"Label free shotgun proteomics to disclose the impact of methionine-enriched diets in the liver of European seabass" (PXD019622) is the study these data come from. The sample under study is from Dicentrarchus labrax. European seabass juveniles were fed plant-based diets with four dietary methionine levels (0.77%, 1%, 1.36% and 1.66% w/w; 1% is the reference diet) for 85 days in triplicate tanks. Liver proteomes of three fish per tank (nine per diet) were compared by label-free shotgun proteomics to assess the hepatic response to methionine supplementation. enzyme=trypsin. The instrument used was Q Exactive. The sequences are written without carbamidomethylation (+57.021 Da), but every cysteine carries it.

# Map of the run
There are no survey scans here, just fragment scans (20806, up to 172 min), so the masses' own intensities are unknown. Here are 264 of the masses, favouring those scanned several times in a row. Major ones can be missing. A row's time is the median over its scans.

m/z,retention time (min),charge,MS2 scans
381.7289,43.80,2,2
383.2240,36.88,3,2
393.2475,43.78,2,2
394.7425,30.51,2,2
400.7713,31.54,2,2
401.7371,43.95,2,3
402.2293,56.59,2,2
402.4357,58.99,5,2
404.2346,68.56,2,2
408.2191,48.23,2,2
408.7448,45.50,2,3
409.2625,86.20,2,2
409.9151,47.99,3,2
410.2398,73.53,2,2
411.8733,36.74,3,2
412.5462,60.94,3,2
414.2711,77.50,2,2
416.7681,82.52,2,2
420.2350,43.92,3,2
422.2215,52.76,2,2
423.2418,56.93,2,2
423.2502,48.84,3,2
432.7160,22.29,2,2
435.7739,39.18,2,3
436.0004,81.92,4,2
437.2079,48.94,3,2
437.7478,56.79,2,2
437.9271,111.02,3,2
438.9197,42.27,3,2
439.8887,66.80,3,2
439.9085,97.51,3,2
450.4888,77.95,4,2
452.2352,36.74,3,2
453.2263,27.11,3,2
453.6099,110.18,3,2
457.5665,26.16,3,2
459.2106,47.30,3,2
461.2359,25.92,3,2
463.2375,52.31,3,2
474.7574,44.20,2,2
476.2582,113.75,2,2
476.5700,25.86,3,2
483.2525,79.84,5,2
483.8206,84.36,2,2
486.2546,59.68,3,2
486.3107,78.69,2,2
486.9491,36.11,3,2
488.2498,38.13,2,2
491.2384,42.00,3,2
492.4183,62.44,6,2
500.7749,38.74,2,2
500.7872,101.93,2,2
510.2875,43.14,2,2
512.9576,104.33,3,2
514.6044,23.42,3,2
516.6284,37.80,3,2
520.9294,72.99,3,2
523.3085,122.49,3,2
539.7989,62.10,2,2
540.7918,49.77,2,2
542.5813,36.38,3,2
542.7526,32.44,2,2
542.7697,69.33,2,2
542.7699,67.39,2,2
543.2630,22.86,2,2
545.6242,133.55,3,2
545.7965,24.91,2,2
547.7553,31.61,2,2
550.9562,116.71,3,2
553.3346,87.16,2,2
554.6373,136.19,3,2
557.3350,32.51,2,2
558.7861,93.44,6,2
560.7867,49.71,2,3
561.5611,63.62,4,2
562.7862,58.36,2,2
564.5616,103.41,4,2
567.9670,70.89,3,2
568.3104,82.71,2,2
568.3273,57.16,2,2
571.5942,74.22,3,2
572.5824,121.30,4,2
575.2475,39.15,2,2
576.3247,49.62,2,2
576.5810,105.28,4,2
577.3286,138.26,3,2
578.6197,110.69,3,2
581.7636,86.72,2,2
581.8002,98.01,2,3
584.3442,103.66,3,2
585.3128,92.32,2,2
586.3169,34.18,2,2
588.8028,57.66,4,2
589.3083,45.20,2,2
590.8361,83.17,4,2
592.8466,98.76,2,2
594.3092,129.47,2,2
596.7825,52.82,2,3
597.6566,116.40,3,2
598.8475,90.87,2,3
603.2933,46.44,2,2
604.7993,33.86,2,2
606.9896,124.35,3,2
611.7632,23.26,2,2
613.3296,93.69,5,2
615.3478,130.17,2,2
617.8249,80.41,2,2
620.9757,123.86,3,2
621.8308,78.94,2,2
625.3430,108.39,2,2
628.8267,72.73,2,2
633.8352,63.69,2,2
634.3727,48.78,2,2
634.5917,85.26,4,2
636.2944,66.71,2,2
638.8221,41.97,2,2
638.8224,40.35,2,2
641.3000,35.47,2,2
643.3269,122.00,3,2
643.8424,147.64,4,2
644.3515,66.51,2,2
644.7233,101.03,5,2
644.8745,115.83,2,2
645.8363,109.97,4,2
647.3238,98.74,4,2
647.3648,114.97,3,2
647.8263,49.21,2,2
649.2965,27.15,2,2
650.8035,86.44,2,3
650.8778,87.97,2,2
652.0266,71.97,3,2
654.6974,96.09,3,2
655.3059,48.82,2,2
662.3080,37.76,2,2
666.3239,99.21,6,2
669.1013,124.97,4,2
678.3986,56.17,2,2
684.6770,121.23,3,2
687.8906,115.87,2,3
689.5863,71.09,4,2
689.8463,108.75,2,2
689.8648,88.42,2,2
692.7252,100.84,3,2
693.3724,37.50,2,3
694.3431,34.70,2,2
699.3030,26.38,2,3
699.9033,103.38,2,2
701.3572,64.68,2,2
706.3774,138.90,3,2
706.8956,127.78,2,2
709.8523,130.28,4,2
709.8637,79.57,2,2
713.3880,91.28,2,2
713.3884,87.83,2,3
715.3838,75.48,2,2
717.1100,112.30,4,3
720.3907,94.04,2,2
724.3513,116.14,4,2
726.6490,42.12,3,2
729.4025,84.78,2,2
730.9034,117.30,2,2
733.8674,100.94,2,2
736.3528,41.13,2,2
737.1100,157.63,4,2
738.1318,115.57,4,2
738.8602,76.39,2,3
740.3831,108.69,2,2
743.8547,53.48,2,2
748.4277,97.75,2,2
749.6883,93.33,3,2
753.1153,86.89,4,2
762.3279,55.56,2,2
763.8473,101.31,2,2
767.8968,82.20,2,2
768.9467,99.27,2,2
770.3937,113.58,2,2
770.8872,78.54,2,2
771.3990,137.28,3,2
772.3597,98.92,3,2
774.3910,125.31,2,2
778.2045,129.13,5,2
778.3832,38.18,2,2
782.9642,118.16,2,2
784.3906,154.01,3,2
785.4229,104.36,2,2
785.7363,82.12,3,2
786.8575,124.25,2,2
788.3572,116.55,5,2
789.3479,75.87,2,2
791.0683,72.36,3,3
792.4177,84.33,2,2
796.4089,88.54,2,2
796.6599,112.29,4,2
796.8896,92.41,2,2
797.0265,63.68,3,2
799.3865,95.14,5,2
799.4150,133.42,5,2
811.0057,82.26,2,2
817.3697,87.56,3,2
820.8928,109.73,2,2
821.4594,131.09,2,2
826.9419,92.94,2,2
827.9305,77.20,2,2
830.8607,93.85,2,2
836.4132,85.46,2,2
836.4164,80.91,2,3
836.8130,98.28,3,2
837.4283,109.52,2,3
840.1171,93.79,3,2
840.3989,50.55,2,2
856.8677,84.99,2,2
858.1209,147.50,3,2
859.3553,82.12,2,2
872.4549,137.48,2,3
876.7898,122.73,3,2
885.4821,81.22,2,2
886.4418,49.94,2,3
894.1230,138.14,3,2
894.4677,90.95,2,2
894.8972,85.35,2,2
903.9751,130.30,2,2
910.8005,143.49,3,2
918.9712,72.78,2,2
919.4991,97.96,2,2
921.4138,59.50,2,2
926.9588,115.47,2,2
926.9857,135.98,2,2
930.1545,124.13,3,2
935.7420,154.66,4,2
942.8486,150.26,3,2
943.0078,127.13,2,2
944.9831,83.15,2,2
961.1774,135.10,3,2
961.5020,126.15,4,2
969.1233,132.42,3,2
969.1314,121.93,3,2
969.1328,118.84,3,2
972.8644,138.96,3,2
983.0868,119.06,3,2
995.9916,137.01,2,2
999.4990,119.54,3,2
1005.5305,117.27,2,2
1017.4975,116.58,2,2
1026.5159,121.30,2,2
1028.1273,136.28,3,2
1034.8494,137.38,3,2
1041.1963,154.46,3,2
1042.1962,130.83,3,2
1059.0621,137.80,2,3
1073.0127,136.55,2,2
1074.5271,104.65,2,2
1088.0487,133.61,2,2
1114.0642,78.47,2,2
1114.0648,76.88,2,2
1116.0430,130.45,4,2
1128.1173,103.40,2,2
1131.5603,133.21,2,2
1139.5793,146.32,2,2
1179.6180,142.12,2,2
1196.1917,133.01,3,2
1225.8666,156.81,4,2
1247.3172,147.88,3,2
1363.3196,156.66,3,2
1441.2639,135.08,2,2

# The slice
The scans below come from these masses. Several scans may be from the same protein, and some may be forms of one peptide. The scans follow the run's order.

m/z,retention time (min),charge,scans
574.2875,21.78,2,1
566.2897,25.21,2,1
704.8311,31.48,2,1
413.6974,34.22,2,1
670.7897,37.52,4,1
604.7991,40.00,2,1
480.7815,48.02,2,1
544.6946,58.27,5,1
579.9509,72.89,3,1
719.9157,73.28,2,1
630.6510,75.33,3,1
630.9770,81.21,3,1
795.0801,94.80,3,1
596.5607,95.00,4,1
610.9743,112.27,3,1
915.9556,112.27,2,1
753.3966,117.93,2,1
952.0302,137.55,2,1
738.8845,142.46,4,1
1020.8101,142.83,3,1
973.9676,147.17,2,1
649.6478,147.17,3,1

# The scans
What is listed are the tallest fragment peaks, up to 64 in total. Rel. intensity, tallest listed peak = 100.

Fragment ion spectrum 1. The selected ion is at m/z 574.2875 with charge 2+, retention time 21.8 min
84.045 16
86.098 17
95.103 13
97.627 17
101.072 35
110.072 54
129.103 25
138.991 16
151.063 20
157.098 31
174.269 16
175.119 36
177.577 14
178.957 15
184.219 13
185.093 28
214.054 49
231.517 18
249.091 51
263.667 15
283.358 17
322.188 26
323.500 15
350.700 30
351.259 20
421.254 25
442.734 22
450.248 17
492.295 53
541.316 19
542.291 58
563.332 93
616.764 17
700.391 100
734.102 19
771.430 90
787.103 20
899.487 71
Proposed peptide: TM[Oxidation]QAHAAVFR
Posterior probability: 99%
Fragment assignments: 175.119 is y1 +R, 322.188 is y2 +F, 421.254 is y3 +V, 492.295 is y4 +A, 563.332 is y5 +A, 700.391 is y6 +H, 350.700 is y6++, 771.430 is y7 +A, 899.487 is y8 +Q, 450.248 is y8++, 249.091 is b2 +TM[Oxidation], 185.093 is b2-CH4SO, 542.291 is prec-CH4SO++, 84.045 is Q-NH3 immonium, 101.072 is Q immonium, 110.072 is H immonium

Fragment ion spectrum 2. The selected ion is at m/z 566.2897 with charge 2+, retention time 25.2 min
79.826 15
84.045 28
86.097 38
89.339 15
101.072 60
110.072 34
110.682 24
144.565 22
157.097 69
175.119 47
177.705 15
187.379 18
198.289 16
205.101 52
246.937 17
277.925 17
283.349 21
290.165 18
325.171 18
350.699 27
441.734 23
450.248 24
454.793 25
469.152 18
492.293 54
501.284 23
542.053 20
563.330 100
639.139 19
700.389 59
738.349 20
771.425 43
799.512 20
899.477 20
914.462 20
Compared with scan 1, the neutral mass is about 16.00 Da lighter. Recurring here: that scan's y1, y4, y5, y6, y6++, y7, y8 and y8++.
Proposed peptide: TMQAHAAVFR
Posterior probability: 99%
Fragment assignments: 175.119 is y1 +R, 492.293 is y4 +AVF, 563.330 is y5 +A, 700.389 is y6 +H, 350.699 is y6++, 771.425 is y7 +A, 899.477 is y8 +Q, 450.248 is y8++, 441.734 is y8-NH3++, 205.101 is a2, 84.045 is Q-NH3 immonium, 101.072 is Q immonium, 110.072 is H immonium

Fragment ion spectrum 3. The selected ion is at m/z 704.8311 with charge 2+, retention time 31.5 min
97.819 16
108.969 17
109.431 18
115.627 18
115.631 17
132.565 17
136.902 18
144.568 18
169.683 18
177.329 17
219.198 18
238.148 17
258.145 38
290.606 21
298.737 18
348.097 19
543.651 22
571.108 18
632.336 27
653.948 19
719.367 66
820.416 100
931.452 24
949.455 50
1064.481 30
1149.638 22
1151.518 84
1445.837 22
Proposed peptide: SGLSDETSEQVTR
Posterior probability: 99%
Fragment assignments: 632.336 is y5, 719.367 is y6 +S, 820.416 is y7 +T, 949.455 is y8 +E, 1064.481 is y9 +D, 1151.518 is y10 +S, 258.145 is b3 +SGL, 931.452 is y8-H2O

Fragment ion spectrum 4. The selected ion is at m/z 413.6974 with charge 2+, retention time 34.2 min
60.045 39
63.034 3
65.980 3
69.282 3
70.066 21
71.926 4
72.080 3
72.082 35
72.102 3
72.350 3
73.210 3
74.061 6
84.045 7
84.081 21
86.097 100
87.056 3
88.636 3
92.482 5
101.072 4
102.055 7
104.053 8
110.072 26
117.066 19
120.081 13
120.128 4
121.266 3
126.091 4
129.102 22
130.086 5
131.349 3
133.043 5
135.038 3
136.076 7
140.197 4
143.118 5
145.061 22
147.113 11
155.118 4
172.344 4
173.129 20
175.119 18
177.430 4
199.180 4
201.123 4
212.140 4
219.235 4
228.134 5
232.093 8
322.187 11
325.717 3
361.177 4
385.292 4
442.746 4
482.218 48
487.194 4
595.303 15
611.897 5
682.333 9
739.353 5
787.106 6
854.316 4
Proposed peptide: SGSLCFR
Posterior probability: 99%
Fragment assignments: 175.119 is y1 +R, 322.187 is y2 +F, 482.218 is y3 +C, 595.303 is y4 +L, 682.333 is y5 +S, 739.353 is y6 +G, 145.061 is b2 +SG, 232.093 is b3 +S, 361.177 is y6-H2O++, 487.194 is b5-H2O, 60.045 is a1, 117.066 is a2, 173.129 is internal-SL-CO, 201.123 is internal-SL, 86.097 is L/I immonium, 120.081 is F immonium, 133.043 is C(cam) immonium

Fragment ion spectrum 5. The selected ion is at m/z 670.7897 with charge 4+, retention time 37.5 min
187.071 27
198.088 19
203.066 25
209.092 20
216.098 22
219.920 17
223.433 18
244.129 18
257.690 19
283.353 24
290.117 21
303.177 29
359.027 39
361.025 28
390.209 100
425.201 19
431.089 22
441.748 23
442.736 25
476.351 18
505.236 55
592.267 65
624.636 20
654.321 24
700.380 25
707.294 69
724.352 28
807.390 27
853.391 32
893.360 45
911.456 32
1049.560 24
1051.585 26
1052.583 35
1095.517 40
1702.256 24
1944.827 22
Proposed peptide: KYSDAEIASSAHGGYSYGEDSDSGAR
Posterior probability: 90%
Fragment assignments: 303.177 is y3 +GAR, 390.209 is y4 +S, 505.236 is y5 +D, 592.267 is y6 +S, 707.294 is y7 +D, 893.360 is y9 +GE, 807.390 is b7, 198.088 is internal-SGA-H2O, 216.098 is internal-SGA

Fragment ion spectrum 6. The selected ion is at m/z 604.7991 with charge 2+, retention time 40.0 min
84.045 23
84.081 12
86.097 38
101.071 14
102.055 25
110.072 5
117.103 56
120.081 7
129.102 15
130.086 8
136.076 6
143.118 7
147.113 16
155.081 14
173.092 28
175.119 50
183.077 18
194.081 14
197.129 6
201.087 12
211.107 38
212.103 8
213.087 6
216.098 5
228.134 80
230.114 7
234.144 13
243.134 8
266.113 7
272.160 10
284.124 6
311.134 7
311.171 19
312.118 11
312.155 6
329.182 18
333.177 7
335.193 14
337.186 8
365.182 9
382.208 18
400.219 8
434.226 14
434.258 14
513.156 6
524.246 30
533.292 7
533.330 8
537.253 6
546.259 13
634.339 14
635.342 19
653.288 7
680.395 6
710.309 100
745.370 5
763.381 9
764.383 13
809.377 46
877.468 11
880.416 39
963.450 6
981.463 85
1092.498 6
Proposed peptide: VQTAVGESFDR
Posterior probability: 99%
Fragment assignments: 175.119 is y1 +R, 524.246 is y4 +SFD, 653.288 is y5 +E, 710.309 is y6 +G, 809.377 is y7 +V, 880.416 is y8 +A, 981.463 is y9 +T, 228.134 is b2 +VQ, 329.182 is b3 +T, 400.219 is b4 +A, 963.450 is y9-H2O, 1092.498 is y10-NH3, 546.259 is y10-H2O++, 211.107 is b2-NH3, 311.171 is b3-H2O, 312.155 is b3-NH3, 382.208 is b4-H2O, 155.081 is internal-TA-H2O, 173.092 is internal-TA, 212.103 is internal-QT-H2O, 230.114 is internal-QT, 272.160 is internal-TAV, 84.045 is E-H2O immonium, 101.071 is Q immonium, 102.055 is E immonium, 120.081 is F immonium

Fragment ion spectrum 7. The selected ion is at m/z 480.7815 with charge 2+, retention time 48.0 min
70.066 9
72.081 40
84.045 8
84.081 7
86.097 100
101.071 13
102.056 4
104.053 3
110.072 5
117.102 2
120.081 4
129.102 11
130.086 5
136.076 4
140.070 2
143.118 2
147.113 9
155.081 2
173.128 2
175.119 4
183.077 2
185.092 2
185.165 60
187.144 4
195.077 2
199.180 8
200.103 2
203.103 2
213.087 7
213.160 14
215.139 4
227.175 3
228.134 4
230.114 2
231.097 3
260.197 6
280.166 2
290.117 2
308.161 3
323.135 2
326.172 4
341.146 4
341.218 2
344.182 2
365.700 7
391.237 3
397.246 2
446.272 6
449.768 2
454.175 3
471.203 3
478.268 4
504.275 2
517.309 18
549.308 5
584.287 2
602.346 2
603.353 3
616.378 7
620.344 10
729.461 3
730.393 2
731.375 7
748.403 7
Proposed peptide: LVQAASMLK
Posterior probability: 99%
Fragment assignments: 147.113 is y1 +K, 260.197 is y2 +L, 391.237 is y3 +M, 478.268 is y4 +S, 549.308 is y5 +A, 620.344 is y6 +A, 748.403 is y7 +Q, 213.160 is b2 +LV, 341.218 is b3 +Q, 129.102 is y1-H2O, 130.086 is y1-NH3, 730.393 is y7-H2O, 731.375 is y7-NH3, 365.700 is y7-H2O++, 185.165 is a2, 200.103 is internal-QA, 228.134 is internal-VQ, 230.114 is internal-AAS, 290.117 is internal-ASM, 72.081 is V immonium, 84.045 is Q-NH3 immonium, 84.081 is K-NH3 immonium, 86.097 is L/I immonium, 101.071 is Q immonium, 104.053 is M immonium

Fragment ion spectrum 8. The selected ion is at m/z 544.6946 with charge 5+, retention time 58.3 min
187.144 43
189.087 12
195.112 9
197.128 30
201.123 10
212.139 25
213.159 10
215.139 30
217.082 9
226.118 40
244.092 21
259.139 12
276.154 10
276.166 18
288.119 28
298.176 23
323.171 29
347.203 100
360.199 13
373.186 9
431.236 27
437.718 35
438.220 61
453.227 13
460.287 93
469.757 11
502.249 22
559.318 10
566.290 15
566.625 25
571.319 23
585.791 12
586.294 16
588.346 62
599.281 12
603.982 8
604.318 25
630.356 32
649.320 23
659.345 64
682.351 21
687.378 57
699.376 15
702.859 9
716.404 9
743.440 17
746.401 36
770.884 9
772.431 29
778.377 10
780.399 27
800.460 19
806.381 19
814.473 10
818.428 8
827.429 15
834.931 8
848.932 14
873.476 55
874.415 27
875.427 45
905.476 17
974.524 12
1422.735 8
Proposed peptide: GVGPDKDHVYLQLHHLPPQQLATR
Posterior probability: 90%
Fragment assignments: 276.166 is y2 +TR, 347.203 is y3 +A, 460.287 is y4 +L, 588.346 is y5 +Q, 716.404 is y6 +Q, 806.381 is b8, 453.227 is b9++ +V, 1422.735 is b13, 780.399 is b14++ +H, 848.932 is b15++ +H, 566.290 is b15+++, 905.476 is b16++ +L, 603.982 is b16+++, 259.139 is y2-NH3, 571.319 is y5-NH3, 699.376 is y6-NH3, 323.171 is internal-PPQ, 566.625 is b15+++ 13C
Probably co-isolated: LTTLDIAANR (2+, m/z 544.31): 215.139 is b2, 360.199 is y3, 431.236 is y4, 659.345 is y6, 772.431 is y7, 873.476 is y8, 974.524 is y9

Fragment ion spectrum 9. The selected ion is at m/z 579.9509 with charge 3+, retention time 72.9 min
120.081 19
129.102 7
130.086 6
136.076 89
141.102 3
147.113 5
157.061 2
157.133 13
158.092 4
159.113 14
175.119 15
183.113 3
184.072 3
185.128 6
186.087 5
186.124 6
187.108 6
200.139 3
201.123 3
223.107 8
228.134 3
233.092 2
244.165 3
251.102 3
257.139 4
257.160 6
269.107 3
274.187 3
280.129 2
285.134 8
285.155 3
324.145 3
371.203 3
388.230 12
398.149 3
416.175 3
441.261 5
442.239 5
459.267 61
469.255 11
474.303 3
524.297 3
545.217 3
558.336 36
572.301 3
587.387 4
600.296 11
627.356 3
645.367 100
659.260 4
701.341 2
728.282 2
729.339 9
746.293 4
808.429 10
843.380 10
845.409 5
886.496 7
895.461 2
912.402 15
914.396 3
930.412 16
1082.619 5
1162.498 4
Proposed peptide: ALFHMENSYSVANVR
Posterior probability: 99%
Fragment assignments: 175.119 is y1 +R, 274.187 is y2 +V, 388.230 is y3 +N, 459.267 is y4 +A, 558.336 is y5 +V, 645.367 is y6 +S, 808.429 is y7 +Y, 895.461 is y8 +S, 185.128 is b2 +AL, 469.255 is b4 +FH, 600.296 is b5 +M, 729.339 is b6 +E, 843.380 is b7 +N, 930.412 is b8 +S, 158.092 is y1-NH3, 257.160 is y2-NH3, 371.203 is y3-NH3, 442.239 is y4-NH3, 627.356 is y6-H2O, 912.402 is b8-H2O, 1162.498 is b10-H2O, 157.133 is a2, 441.261 is a4, 572.301 is a5, 701.341 is a6, 159.113 is internal-SV-CO, 186.087 is internal-AN, 187.108 is internal-SV, 223.107 is internal-SY-CO, 233.092 is internal-SY-H2O, 251.102 is internal-SY, 257.139 is internal-FH-CO, 269.107 is internal-HM, 285.134 is internal-FH, 285.155 is internal-VAN, 398.149 is internal-HME, 416.175 is internal-FHM, 545.217 is internal-FHME, 120.081 is F immonium, 136.076 is Y immonium

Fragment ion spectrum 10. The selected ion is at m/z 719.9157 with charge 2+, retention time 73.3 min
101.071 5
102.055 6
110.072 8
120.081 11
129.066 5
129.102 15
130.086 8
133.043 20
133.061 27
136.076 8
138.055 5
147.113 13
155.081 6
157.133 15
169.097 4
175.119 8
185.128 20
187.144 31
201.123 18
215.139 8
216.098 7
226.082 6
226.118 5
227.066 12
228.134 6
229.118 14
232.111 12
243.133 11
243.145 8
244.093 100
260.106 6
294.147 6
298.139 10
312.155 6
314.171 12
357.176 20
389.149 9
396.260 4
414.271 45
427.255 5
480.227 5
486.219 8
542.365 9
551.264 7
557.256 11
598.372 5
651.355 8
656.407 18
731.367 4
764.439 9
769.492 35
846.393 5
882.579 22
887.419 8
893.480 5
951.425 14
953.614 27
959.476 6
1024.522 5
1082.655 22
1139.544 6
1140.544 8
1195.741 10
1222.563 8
Proposed peptide: DQIEAILNKPGLK
Posterior probability: 99%
Fragment assignments: 147.113 is y1 +K, 414.271 is y4 +PGL, 542.365 is y5 +K, 656.407 is y6 +N, 769.492 is y7 +L, 882.579 is y8 +I, 953.614 is y9 +A, 1082.655 is y10 +E, 1195.741 is y11 +I, 598.372 is y11++, 244.093 is b2 +DQ, 357.176 is b3 +I, 486.219 is b4 +E, 557.256 is b5 +A, 129.102 is y1-H2O, 130.086 is y1-NH3, 396.260 is y4-H2O, 226.082 is b2-H2O, 227.066 is b2-NH3, 216.098 is a2, 155.081 is internal-PG, 157.133 is internal-AI-CO, 185.128 is internal-AI, 215.139 is internal-IE-CO, 228.134 is internal-LN, 243.133 is internal-IE, 243.145 is internal-NK, 314.171 is internal-IEA, 427.255 is internal-IEAI, 101.071 is Q immonium, 102.055 is E immonium
Probably co-isolated: VECVGDDIAWM[Oxidation]K (2+, m/z 719.82): 229.118 is b2, 294.147 is y2, 389.149 is b3, 480.227 is y3, 551.264 is y4, 951.425 is y8

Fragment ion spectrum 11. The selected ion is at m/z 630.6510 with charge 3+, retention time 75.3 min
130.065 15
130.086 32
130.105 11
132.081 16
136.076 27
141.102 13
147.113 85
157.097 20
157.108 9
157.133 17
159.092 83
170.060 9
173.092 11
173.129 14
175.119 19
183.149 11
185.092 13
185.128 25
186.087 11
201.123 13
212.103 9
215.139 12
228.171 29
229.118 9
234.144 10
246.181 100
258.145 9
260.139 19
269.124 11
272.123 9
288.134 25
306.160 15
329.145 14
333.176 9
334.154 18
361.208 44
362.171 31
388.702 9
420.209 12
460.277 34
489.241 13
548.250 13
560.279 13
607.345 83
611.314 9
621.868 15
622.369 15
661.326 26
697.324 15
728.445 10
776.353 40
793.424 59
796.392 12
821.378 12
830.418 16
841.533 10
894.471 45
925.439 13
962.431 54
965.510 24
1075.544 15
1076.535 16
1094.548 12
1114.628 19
Proposed peptide: VKDGPNGQEATWFVDVK
Posterior probability: 99%
Fragment assignments: 147.113 is y1 +K, 246.181 is y2 +V, 361.208 is y3 +D, 460.277 is y4 +V, 607.345 is y5 +F, 793.424 is y6 +W, 894.471 is y7 +T, 965.510 is y8 +A, 1094.548 is y9 +E, 228.171 is b2 +VK, 611.314 is b6, 306.160 is b6++, 796.392 is b8 +GQ, 925.439 is b9 +E, 130.086 is y1-NH3, 388.702 is y6-NH3++, 1076.535 is y9-H2O, 173.092 is internal-AT, 186.087 is internal-GQ, 212.103 is internal-PN, 260.139 is internal-TW-CO, 269.124 is internal-GPN, 288.134 is internal-TW, 329.145 is internal-QEA, 334.154 is internal-WF, 362.171 is internal-FVD, 548.250 is internal-WFVD, 159.092 is W immonium

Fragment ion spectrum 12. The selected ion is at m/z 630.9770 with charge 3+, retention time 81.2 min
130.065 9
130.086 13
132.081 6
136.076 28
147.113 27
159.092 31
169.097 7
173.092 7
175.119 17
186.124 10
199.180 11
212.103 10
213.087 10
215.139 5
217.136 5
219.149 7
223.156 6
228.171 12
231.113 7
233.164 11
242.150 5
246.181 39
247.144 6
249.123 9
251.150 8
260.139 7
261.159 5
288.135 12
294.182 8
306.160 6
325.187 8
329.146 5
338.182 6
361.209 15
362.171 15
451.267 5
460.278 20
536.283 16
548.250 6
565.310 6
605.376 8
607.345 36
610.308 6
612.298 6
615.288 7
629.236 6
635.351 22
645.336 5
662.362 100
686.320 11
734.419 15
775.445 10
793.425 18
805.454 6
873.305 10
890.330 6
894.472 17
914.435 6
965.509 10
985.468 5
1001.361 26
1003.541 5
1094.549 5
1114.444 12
Relative to scan 11, the neutral mass is about 0.98 Da heavier. The peaks in common include that scan's y2, y3, y4, y5, y6, y7, y8 and y9. Shifted by that mass: scan 11's b6 to 612.298.
Proposed peptide: VKDGPN[Deamidated]GQEATWFVDVK
Posterior probability: 98%
Fragment assignments: 147.113 is y1 +K, 246.181 is y2 +V, 361.209 is y3 +D, 460.278 is y4 +V, 607.345 is y5 +F, 793.425 is y6 +W, 894.472 is y7 +T, 965.509 is y8 +A, 1094.549 is y9 +E, 228.171 is b2 +VK, 612.298 is b6, 130.086 is y1-NH3, 325.187 is b3-H2O, 329.146 is internal-QEA, 362.171 is internal-FVD, 548.250 is internal-WFVD, 159.092 is W immonium

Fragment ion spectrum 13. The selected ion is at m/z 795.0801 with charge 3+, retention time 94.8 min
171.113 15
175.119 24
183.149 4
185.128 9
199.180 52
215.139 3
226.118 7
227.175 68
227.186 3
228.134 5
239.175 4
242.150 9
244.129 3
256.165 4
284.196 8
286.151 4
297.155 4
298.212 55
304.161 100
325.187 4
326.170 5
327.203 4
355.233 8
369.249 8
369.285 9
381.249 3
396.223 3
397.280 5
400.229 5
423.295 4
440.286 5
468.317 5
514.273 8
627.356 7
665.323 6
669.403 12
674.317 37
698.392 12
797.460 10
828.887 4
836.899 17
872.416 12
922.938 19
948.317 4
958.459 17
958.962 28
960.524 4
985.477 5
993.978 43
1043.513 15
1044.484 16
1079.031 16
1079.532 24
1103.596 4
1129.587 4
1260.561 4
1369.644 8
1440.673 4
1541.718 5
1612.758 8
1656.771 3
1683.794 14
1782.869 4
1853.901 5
Proposed peptide: LLAVAATAPLDAPNRDEVFDER
Posterior probability: 99%
Fragment assignments: 175.119 is y1 +R, 304.161 is y2 +E, 665.323 is y5 +VFD, 674.317 is y11++, 836.899 is y14++ +PLD, 872.416 is y15++ +A, 922.938 is y16++ +T, 958.459 is y17++ +A, 993.978 is y18++ +A, 1043.513 is y19++ +V, 1079.031 is y20++ +A, 227.175 is b2 +LL, 298.212 is b3 +A, 397.280 is b4 +V, 468.317 is b5 +A, 286.151 is y2-H2O, 199.180 is a2, 369.285 is a4, 171.113 is internal-AV, 185.128 is internal-LA, 226.118 is internal-AAT-H2O, 242.150 is internal-AVA, 244.129 is internal-AAT, 284.196 is internal-LAV, 326.170 is internal-PLD, 355.233 is internal-LAVA, 958.962 is y17++ 13C, 1079.532 is y20++ 13C

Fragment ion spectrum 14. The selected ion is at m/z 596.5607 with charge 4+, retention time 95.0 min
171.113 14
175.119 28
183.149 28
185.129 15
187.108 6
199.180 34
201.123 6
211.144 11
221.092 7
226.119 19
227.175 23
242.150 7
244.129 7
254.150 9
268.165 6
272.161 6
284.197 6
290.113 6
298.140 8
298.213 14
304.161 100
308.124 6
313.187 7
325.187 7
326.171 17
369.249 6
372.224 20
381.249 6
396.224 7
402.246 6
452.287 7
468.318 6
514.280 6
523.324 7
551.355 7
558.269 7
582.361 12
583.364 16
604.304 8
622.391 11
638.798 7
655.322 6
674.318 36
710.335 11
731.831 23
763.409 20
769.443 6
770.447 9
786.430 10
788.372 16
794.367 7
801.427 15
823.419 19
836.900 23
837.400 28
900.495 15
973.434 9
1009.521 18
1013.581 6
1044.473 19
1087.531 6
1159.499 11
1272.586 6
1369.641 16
The same neutral mass as scan 13, at another charge and at about the same time. Shared peaks include scan 13's b2, b3, b5, y1, y2, y11++ and y14++.
Proposed peptide: LLAVAATAPLDAPNRDEVFDER
Posterior probability: 98%
Fragment assignments: 175.119 is y1 +R, 304.161 is y2 +E, 794.367 is y6, 638.798 is y10++, 674.318 is y11++ +A, 731.831 is y12++ +D, 788.372 is y13++ +L, 836.900 is y14++ +P, 558.269 is y14+++, 227.175 is b2 +LL, 298.213 is b3 +A, 468.318 is b5 +VA, 622.391 is b7-H2O, 786.430 is b16-H2O++, 199.180 is a2, 171.113 is internal-AV, 183.149 is internal-PL-CO, 185.129 is internal-LA, 211.144 is internal-PL, 226.119 is internal-AAT-H2O, 242.150 is internal-AVA, 244.129 is internal-AAT, 284.197 is internal-LAV, 326.171 is internal-PLD, 837.400 is y14++ 13C
Probably co-isolated: QAIVDKVPSVSSSALVSSLHMVK (4+, m/z 596.33): 313.187 is b3, 514.280 is y4, 801.427 is y7, 900.495 is y8, 1013.581 is y9

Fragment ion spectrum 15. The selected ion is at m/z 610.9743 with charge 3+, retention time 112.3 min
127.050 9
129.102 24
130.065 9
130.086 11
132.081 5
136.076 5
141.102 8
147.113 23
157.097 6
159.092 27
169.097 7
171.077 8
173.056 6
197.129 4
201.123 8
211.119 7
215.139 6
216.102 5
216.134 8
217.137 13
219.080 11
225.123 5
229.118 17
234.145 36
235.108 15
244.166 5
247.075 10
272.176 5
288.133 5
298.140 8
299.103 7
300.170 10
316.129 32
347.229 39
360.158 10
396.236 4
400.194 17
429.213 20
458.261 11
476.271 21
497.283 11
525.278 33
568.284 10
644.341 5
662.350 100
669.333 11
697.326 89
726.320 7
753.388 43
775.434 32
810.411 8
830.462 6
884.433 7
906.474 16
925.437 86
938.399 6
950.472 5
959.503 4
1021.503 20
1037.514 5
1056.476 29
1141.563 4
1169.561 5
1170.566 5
Proposed peptide: GDARPAEIDMIWELSK
Posterior probability: 99%
Fragment assignments: 147.113 is y1 +K, 234.145 is y2 +S, 347.229 is y3 +L, 476.271 is y4 +E, 662.350 is y5 +W, 775.434 is y6 +I, 906.474 is y7 +M, 1021.503 is y8 +D, 173.056 is b2 +GD, 400.194 is b4 +AR, 568.284 is b6 +PA, 697.326 is b7 +E, 810.411 is b8 +I, 925.437 is b9 +D, 1056.476 is b10 +M, 1169.561 is b11 +I, 129.102 is y1-H2O, 130.086 is y1-NH3, 216.134 is y2-H2O, 458.261 is y4-H2O, 644.341 is y5-H2O, 669.333 is a7, 1141.563 is a11, 141.102 is internal-PA-CO, 169.097 is internal-PA, 201.123 is internal-LS, 219.080 is internal-DM-CO, 229.118 is internal-ID, 247.075 is internal-DM, 272.176 is internal-IW-CO, 288.133 is internal-WE-CO, 298.140 is internal-PAE, 300.170 is internal-IW, 316.129 is internal-WE, 360.158 is internal-IDM, 396.236 is internal-ARPA, 429.213 is internal-IWE, 159.092 is W immonium, 1170.566 is b11 13C

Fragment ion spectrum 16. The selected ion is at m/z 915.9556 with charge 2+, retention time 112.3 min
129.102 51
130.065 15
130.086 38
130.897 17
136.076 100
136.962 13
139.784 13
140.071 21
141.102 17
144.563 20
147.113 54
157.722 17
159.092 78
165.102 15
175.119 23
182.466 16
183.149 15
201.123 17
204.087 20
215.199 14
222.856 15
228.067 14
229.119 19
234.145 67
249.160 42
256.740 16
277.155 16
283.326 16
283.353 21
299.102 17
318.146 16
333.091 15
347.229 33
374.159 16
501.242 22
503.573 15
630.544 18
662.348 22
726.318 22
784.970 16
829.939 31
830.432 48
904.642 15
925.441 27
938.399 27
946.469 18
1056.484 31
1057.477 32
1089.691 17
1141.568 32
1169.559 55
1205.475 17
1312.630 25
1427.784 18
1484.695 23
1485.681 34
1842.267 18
The same neutral mass as scan 15, in a different charge state and at about the same time. Shared peaks include scan 15's b9, b10, b11, y1, y2, y3 and y5.
Proposed peptide: GDARPAEIDMIWELSK
Posterior probability: 90%
Fragment assignments: 147.113 is y1 +K, 234.145 is y2 +S, 347.229 is y3 +L, 662.348 is y5 +WE, 829.939 is y14++, 925.441 is b9, 1056.484 is b10 +M, 1169.559 is b11 +I, 1484.695 is b13 +WE, 129.102 is y1-H2O, 130.086 is y1-NH3, 1141.568 is a11, 159.092 is W immonium

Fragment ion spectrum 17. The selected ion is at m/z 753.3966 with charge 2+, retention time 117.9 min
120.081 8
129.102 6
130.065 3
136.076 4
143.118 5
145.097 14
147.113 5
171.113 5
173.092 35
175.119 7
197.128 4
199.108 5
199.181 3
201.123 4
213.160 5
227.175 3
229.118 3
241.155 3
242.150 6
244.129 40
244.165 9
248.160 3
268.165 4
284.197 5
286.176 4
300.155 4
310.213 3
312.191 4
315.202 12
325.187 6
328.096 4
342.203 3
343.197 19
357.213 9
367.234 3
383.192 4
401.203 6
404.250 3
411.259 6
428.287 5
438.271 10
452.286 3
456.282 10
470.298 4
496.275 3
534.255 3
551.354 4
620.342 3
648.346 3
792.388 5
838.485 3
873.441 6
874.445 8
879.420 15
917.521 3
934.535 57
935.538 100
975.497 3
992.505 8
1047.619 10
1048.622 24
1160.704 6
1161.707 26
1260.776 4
Proposed peptide: TALDLLSGDFSAAPK
Posterior probability: 99%
Fragment assignments: 147.113 is y1 +K, 244.165 is y2 +P, 315.202 is y3 +A, 620.342 is y6 +FSA, 792.388 is y8 +GD, 879.420 is y9 +S, 992.505 is y10 +L, 173.092 is b2 +TA, 286.176 is b3 +L, 401.203 is b4 +D, 129.102 is y1-H2O, 268.165 is b3-H2O, 383.192 is b4-H2O, 496.275 is b5-H2O, 145.097 is a2, 300.155 is internal-ALD, 342.203 is internal-LDL, 120.081 is F immonium
Probably co-isolated: TAAVLLPTTAYILR (2+, m/z 751.95): 175.119 is y1, 244.129 is b3, 343.197 is b4, 456.282 is b5, 934.535 is y8, 1047.619 is y9, 1160.704 is y10

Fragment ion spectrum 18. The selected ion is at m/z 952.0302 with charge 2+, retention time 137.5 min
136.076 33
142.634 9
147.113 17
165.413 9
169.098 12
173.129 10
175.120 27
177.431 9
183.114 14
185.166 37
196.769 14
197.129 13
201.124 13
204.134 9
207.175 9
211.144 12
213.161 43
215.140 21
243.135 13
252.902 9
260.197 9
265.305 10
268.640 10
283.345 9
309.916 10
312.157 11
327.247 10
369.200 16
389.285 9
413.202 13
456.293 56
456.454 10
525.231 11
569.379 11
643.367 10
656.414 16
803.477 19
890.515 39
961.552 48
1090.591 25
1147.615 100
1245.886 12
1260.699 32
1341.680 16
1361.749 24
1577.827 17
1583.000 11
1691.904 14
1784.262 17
Proposed peptide: VILTDTLGEASFSLPAIR
Posterior probability: 99%
Fragment assignments: 175.120 is y1 +R, 456.293 is y4 +PAI, 569.379 is y5 +L, 656.414 is y6 +S, 803.477 is y7 +F, 890.515 is y8 +S, 961.552 is y9 +A, 1090.591 is y10 +E, 1147.615 is y11 +G, 1260.699 is y12 +L, 1361.749 is y13 +T, 1577.827 is y15 +TD, 213.161 is b2 +VI, 643.367 is b6, 185.166 is a2, 169.098 is internal-PA, 173.129 is internal-SL-CO, 183.114 is internal-SL-H2O, 197.129 is internal-LT-H2O, 201.124 is internal-SL, 211.144 is internal-LP, 215.140 is internal-LT

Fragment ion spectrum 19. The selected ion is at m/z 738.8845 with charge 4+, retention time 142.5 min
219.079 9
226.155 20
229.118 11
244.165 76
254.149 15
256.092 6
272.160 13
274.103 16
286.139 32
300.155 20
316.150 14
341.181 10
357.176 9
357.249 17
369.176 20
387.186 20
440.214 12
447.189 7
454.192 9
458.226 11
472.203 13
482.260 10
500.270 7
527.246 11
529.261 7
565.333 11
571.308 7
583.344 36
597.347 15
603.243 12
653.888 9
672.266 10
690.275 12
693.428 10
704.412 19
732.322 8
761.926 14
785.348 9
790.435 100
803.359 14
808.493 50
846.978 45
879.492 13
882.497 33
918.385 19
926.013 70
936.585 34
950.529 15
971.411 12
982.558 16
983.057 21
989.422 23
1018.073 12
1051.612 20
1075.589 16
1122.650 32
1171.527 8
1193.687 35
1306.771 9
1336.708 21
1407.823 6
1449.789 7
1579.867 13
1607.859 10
Proposed peptide: ADLGDMSLDALSALGDTLAADKPKPELPK
Posterior probability: 99%
Fragment assignments: 244.165 is y2 +PK, 357.249 is y3 +L, 583.344 is y5 +PE, 808.493 is y7 +PK, 936.585 is y8 +K, 1051.612 is y9 +D, 1122.650 is y10 +A, 1193.687 is y11 +A, 597.347 is y11++, 1306.771 is y12 +L, 653.888 is y12++, 1407.823 is y13 +T, 704.412 is y13++, 761.926 is y14++ +D, 1579.867 is y15 +G, 790.435 is y15++, 846.978 is y16++ +L, 882.497 is y17++ +A, 926.013 is y18++ +S, 982.558 is y19++ +L, 1018.073 is y20++ +A, 1075.589 is y21++ +D, 300.155 is b3 +ADL, 357.176 is b4 +G, 472.203 is b5 +D, 603.243 is b6 +M, 690.275 is b7 +S, 803.359 is b8 +L, 918.385 is b9 +D, 989.422 is b10 +A, 226.155 is y2-H2O, 565.333 is y5-H2O, 693.428 is y6-H2O, 454.192 is b5-H2O, 672.266 is b7-H2O, 785.348 is b8-H2O, 971.411 is b10-H2O, 1171.527 is b12-H2O, 272.160 is a3, 219.079 is internal-MS, 229.118 is internal-DL, 256.092 is internal-GDT-H2O, 274.103 is internal-GDT, 286.139 is internal-DLG, 316.150 is internal-SLD, 341.181 is internal-DKP, 387.186 is internal-SLDA, 447.189 is internal-DMSL, 983.057 is y19++ 13C

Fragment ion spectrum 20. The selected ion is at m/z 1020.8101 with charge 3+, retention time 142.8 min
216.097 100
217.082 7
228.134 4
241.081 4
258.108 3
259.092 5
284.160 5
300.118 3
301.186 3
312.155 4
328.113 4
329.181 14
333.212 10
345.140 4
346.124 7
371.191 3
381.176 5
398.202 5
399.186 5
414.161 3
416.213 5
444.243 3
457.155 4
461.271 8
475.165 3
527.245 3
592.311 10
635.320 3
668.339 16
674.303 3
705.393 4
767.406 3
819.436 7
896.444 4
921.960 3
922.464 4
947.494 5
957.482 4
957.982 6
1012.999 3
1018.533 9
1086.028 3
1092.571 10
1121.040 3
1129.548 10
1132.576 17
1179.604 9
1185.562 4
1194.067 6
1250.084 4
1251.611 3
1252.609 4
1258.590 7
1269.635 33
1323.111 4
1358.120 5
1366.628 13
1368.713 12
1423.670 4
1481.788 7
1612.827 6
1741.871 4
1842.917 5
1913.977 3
Proposed peptide: TNISEEESEQATEMLVHNAQNLMQSVK
Posterior probability: 99%
Fragment assignments: 333.212 is y3 +SVK, 461.271 is y4 +Q, 592.311 is y5 +M, 705.393 is y6 +L, 819.436 is y7 +N, 947.494 is y8 +Q, 1018.533 is y9 +A, 1132.576 is y10 +N, 1269.635 is y11 +H, 635.320 is y11++, 1368.713 is y12 +V, 1481.788 is y13 +L, 1612.827 is y14 +M, 1741.871 is y15 +E, 1842.917 is y16 +T, 921.960 is y16++, 957.482 is y17++ +A, 1086.028 is y19++ +EQ, 1129.548 is y20++ +S, 1194.067 is y21++ +E, 1258.590 is y22++ +E, 1323.111 is y23++ +E, 1366.628 is y24++ +S, 216.097 is b2 +TN, 329.181 is b3 +I, 416.213 is b4 +S, 674.303 is b6 +EE, 444.243 is y4-NH3, 1252.609 is y11-NH3, 1012.999 is y18-NH3++, 1121.040 is y20-NH3++, 1185.562 is y21-NH3++, 1250.084 is y22-NH3++, 1358.120 is y24-NH3++, 312.155 is b3-NH3, 398.202 is b4-H2O, 399.186 is b4-NH3, 527.245 is b5-H2O, 301.186 is a3, 217.082 is internal-SE, 228.134 is internal-NI, 241.081 is internal-EE-H2O, 258.108 is internal-EQ, 259.092 is internal-EE, 328.113 is internal-SEE-H2O, 345.140 is internal-SEQ, 346.124 is internal-SEE, 475.165 is internal-SEEE, 922.464 is y16++ 13C, 957.982 is y17++ 13C

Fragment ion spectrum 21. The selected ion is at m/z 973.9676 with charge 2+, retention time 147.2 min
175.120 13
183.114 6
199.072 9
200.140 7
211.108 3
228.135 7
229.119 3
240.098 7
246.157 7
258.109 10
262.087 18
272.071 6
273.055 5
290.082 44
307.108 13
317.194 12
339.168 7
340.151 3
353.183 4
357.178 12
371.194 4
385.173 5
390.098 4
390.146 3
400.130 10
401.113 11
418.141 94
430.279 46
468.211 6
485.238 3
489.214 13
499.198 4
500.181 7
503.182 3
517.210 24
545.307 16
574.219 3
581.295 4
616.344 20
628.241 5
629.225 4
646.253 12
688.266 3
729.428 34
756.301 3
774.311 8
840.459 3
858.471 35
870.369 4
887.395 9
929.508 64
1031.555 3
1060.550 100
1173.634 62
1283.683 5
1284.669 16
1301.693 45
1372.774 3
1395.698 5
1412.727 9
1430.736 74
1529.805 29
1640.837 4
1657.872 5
Proposed peptide: CEQVEQLMAELADLAAR
Posterior probability: 99%
Fragment assignments: 175.120 is y1 +R, 246.157 is y2 +A, 317.194 is y3 +A, 430.279 is y4 +L, 545.307 is y5 +D, 616.344 is y6 +A, 729.428 is y7 +L, 858.471 is y8 +E, 929.508 is y9 +A, 1060.550 is y10 +M, 1173.634 is y11 +L, 1301.693 is y12 +Q, 1430.736 is y13 +E, 1529.805 is y14 +V, 1657.872 is y15 +Q, 290.082 is b2 +CE, 418.141 is b3 +Q, 517.210 is b4 +V, 646.253 is b5 +E, 774.311 is b6 +Q, 887.395 is b7 +L, 840.459 is y8-H2O, 1283.683 is y12-H2O, 1284.669 is y12-NH3, 1412.727 is y13-H2O, 1640.837 is y15-NH3, 272.071 is b2-H2O, 400.130 is b3-H2O, 401.113 is b3-NH3, 499.198 is b4-H2O, 500.181 is b4-NH3, 628.241 is b5-H2O, 629.225 is b5-NH3, 756.301 is b6-H2O, 870.369 is b7-NH3, 262.087 is a2, 390.146 is a3, 489.214 is a4, 200.140 is internal-QV-CO, 211.108 is internal-VE-H2O, 228.135 is internal-QV, 229.119 is internal-VE, 240.098 is internal-EQ-H2O, 258.109 is internal-EQ, 339.168 is internal-EQV-H2O, 353.183 is internal-EQL-H2O, 357.178 is internal-EQV, 371.194 is internal-EQL, 485.238 is internal-QVEQ

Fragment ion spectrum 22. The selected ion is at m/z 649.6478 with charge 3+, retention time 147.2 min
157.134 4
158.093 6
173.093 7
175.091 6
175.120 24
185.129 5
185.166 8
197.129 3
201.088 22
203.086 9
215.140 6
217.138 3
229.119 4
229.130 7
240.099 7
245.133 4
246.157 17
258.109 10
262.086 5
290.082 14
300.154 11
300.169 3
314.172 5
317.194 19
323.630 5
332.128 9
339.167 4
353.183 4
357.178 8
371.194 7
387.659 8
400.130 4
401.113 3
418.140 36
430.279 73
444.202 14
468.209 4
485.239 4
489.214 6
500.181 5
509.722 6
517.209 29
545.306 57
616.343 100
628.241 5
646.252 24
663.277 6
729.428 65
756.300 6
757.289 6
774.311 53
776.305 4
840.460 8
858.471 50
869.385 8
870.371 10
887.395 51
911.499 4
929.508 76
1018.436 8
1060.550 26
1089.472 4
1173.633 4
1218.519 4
Same neutral mass as scan 21, at another charge and at about the same time. Shared peaks include that scan's y4, y5, y6, y7, y8, y9, y10 and y11.
Proposed peptide: CEQVEQLMAELADLAAR
Posterior probability: 99%
Fragment assignments: 175.120 is y1 +R, 246.157 is y2 +A, 317.194 is y3 +A, 430.279 is y4 +L, 545.306 is y5 +D, 616.343 is y6 +A, 729.428 is y7 +L, 858.471 is y8 +E, 929.508 is y9 +A, 1060.550 is y10 +M, 1173.633 is y11 +L, 290.082 is b2 +CE, 418.140 is b3 +Q, 517.209 is b4 +V, 646.252 is b5 +E, 774.311 is b6 +Q, 887.395 is b7 +L, 1018.436 is b8 +M, 1089.472 is b9 +A, 1218.519 is b10 +E, 158.093 is y1-NH3, 229.130 is y2-NH3, 300.169 is y3-NH3, 840.460 is y8-H2O, 911.499 is y9-H2O, 400.130 is b3-H2O, 401.113 is b3-NH3, 500.181 is b4-NH3, 628.241 is b5-H2O, 756.300 is b6-H2O, 757.289 is b6-NH3, 869.385 is b7-H2O, 870.371 is b7-NH3, 262.086 is a2, 489.214 is a4, 157.134 is internal-LA-CO, 173.093 is internal-AE-CO, 175.091 is internal-MA-CO, 185.129 is internal-LA, 201.088 is internal-AE, 203.086 is internal-MA, 217.138 is internal-LM-CO, 229.119 is internal-VE, 240.099 is internal-EQ-H2O, 245.133 is internal-LM, 258.109 is internal-EQ, 300.154 is internal-LAD, 314.172 is internal-AEL, 332.128 is internal-MAE, 339.167 is internal-EQV-H2O, 353.183 is internal-EQL-H2O, 357.178 is internal-EQV, 371.194 is internal-EQL, 485.239 is internal-QVEQ

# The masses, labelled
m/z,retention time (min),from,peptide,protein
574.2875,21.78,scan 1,TM[Oxidation]QAHAAVFR,"Succinate dehydrogenase [ubiquinone] flavoprotein subunit, mitochondrial (A0A8C4GFF4)"
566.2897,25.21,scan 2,TMQAHAAVFR,"Succinate dehydrogenase [ubiquinone] flavoprotein subunit, mitochondrial (A0A8C4GFF4)"
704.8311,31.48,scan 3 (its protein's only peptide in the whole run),SGLSDETSEQVTR,GA-binding protein alpha chain (A0A8C4EBC7) (rests on one peptide)
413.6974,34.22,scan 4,SGSLCFR,Xanthine dehydrogenase/oxidase (A0A8C4EW54)
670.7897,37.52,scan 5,KYSDAEIASSAHGGYSYGEDSDSGAR,add1
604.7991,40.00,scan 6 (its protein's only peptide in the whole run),VQTAVGESFDR,glutathione transferase (A0A8C4FF60) (rests on one peptide)
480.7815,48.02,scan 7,LVQAASMLK,Vinculin (A0A8P4KPX5)
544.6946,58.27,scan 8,GVGPDKDHVYLQLHHLPPQQLATR,"Succinate dehydrogenase [ubiquinone] flavoprotein subunit, mitochondrial (A0A8C4GFF4)"
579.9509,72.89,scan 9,ALFHMENSYSVANVR,Xanthine dehydrogenase/oxidase (A0A8C4EW54)
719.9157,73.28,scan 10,DQIEAILNKPGLK,aldose reductase (A0A8C4I0I2)
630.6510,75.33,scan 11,VKDGPNGQEATWFVDVK,scp2b
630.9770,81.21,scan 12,VKDGPN[Deamidated]GQEATWFVDVK,scp2b
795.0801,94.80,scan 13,LLAVAATAPLDAPNRDEVFDER,Vinculin (A0A8P4KPX5)
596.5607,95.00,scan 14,LLAVAATAPLDAPNRDEVFDER,Vinculin (A0A8P4KPX5)
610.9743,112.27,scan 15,GDARPAEIDMIWELSK,ndufv1
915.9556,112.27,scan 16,GDARPAEIDMIWELSK,ndufv1
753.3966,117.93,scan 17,TALDLLSGDFSAAPK,cast
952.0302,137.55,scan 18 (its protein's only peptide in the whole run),VILTDTLGEASFSLPAIR,dqx1 (rests on one peptide)
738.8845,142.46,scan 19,ADLGDMSLDALSALGDTLAADKPKPELPK,cast
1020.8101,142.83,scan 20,TNISEEESEQATEMLVHNAQNLMQSVK,Vinculin (A0A8P4KPX5)
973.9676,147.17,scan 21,CEQVEQLMAELADLAAR,Vinculin (A0A8P4KPX5)
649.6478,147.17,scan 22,CEQVEQLMAELADLAAR,Vinculin (A0A8P4KPX5)

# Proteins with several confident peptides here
- Scans 1, 2 and 8: 2 peptides of Succinate dehydrogenase [ubiquinone] flavoprotein subunit, mitochondrial (A0A8C4GFF4). These scans cover residues 429-452 and 591-600 of its 737 residues.
- Scans 4 and 9: 2 peptides of Xanthine dehydrogenase/oxidase (A0A8C4EW54). These scans cover residues 208-214 and 865-879 of its 1313 residues.
- Scans 7, 13, 14, 20, 21 and 22: 4 peptides of Vinculin (LOC127373107, A0A8P4KPX5). These scans cover residues 88-96, 545-561, 608-629 and 1009-1035 of its 1066 residues.
- Scans 17 and 19: 2 peptides of Calpastatin (cast, A0A8C4INJ2). These scans cover residues 716-744 and 1132-1146 of its 1242 residues.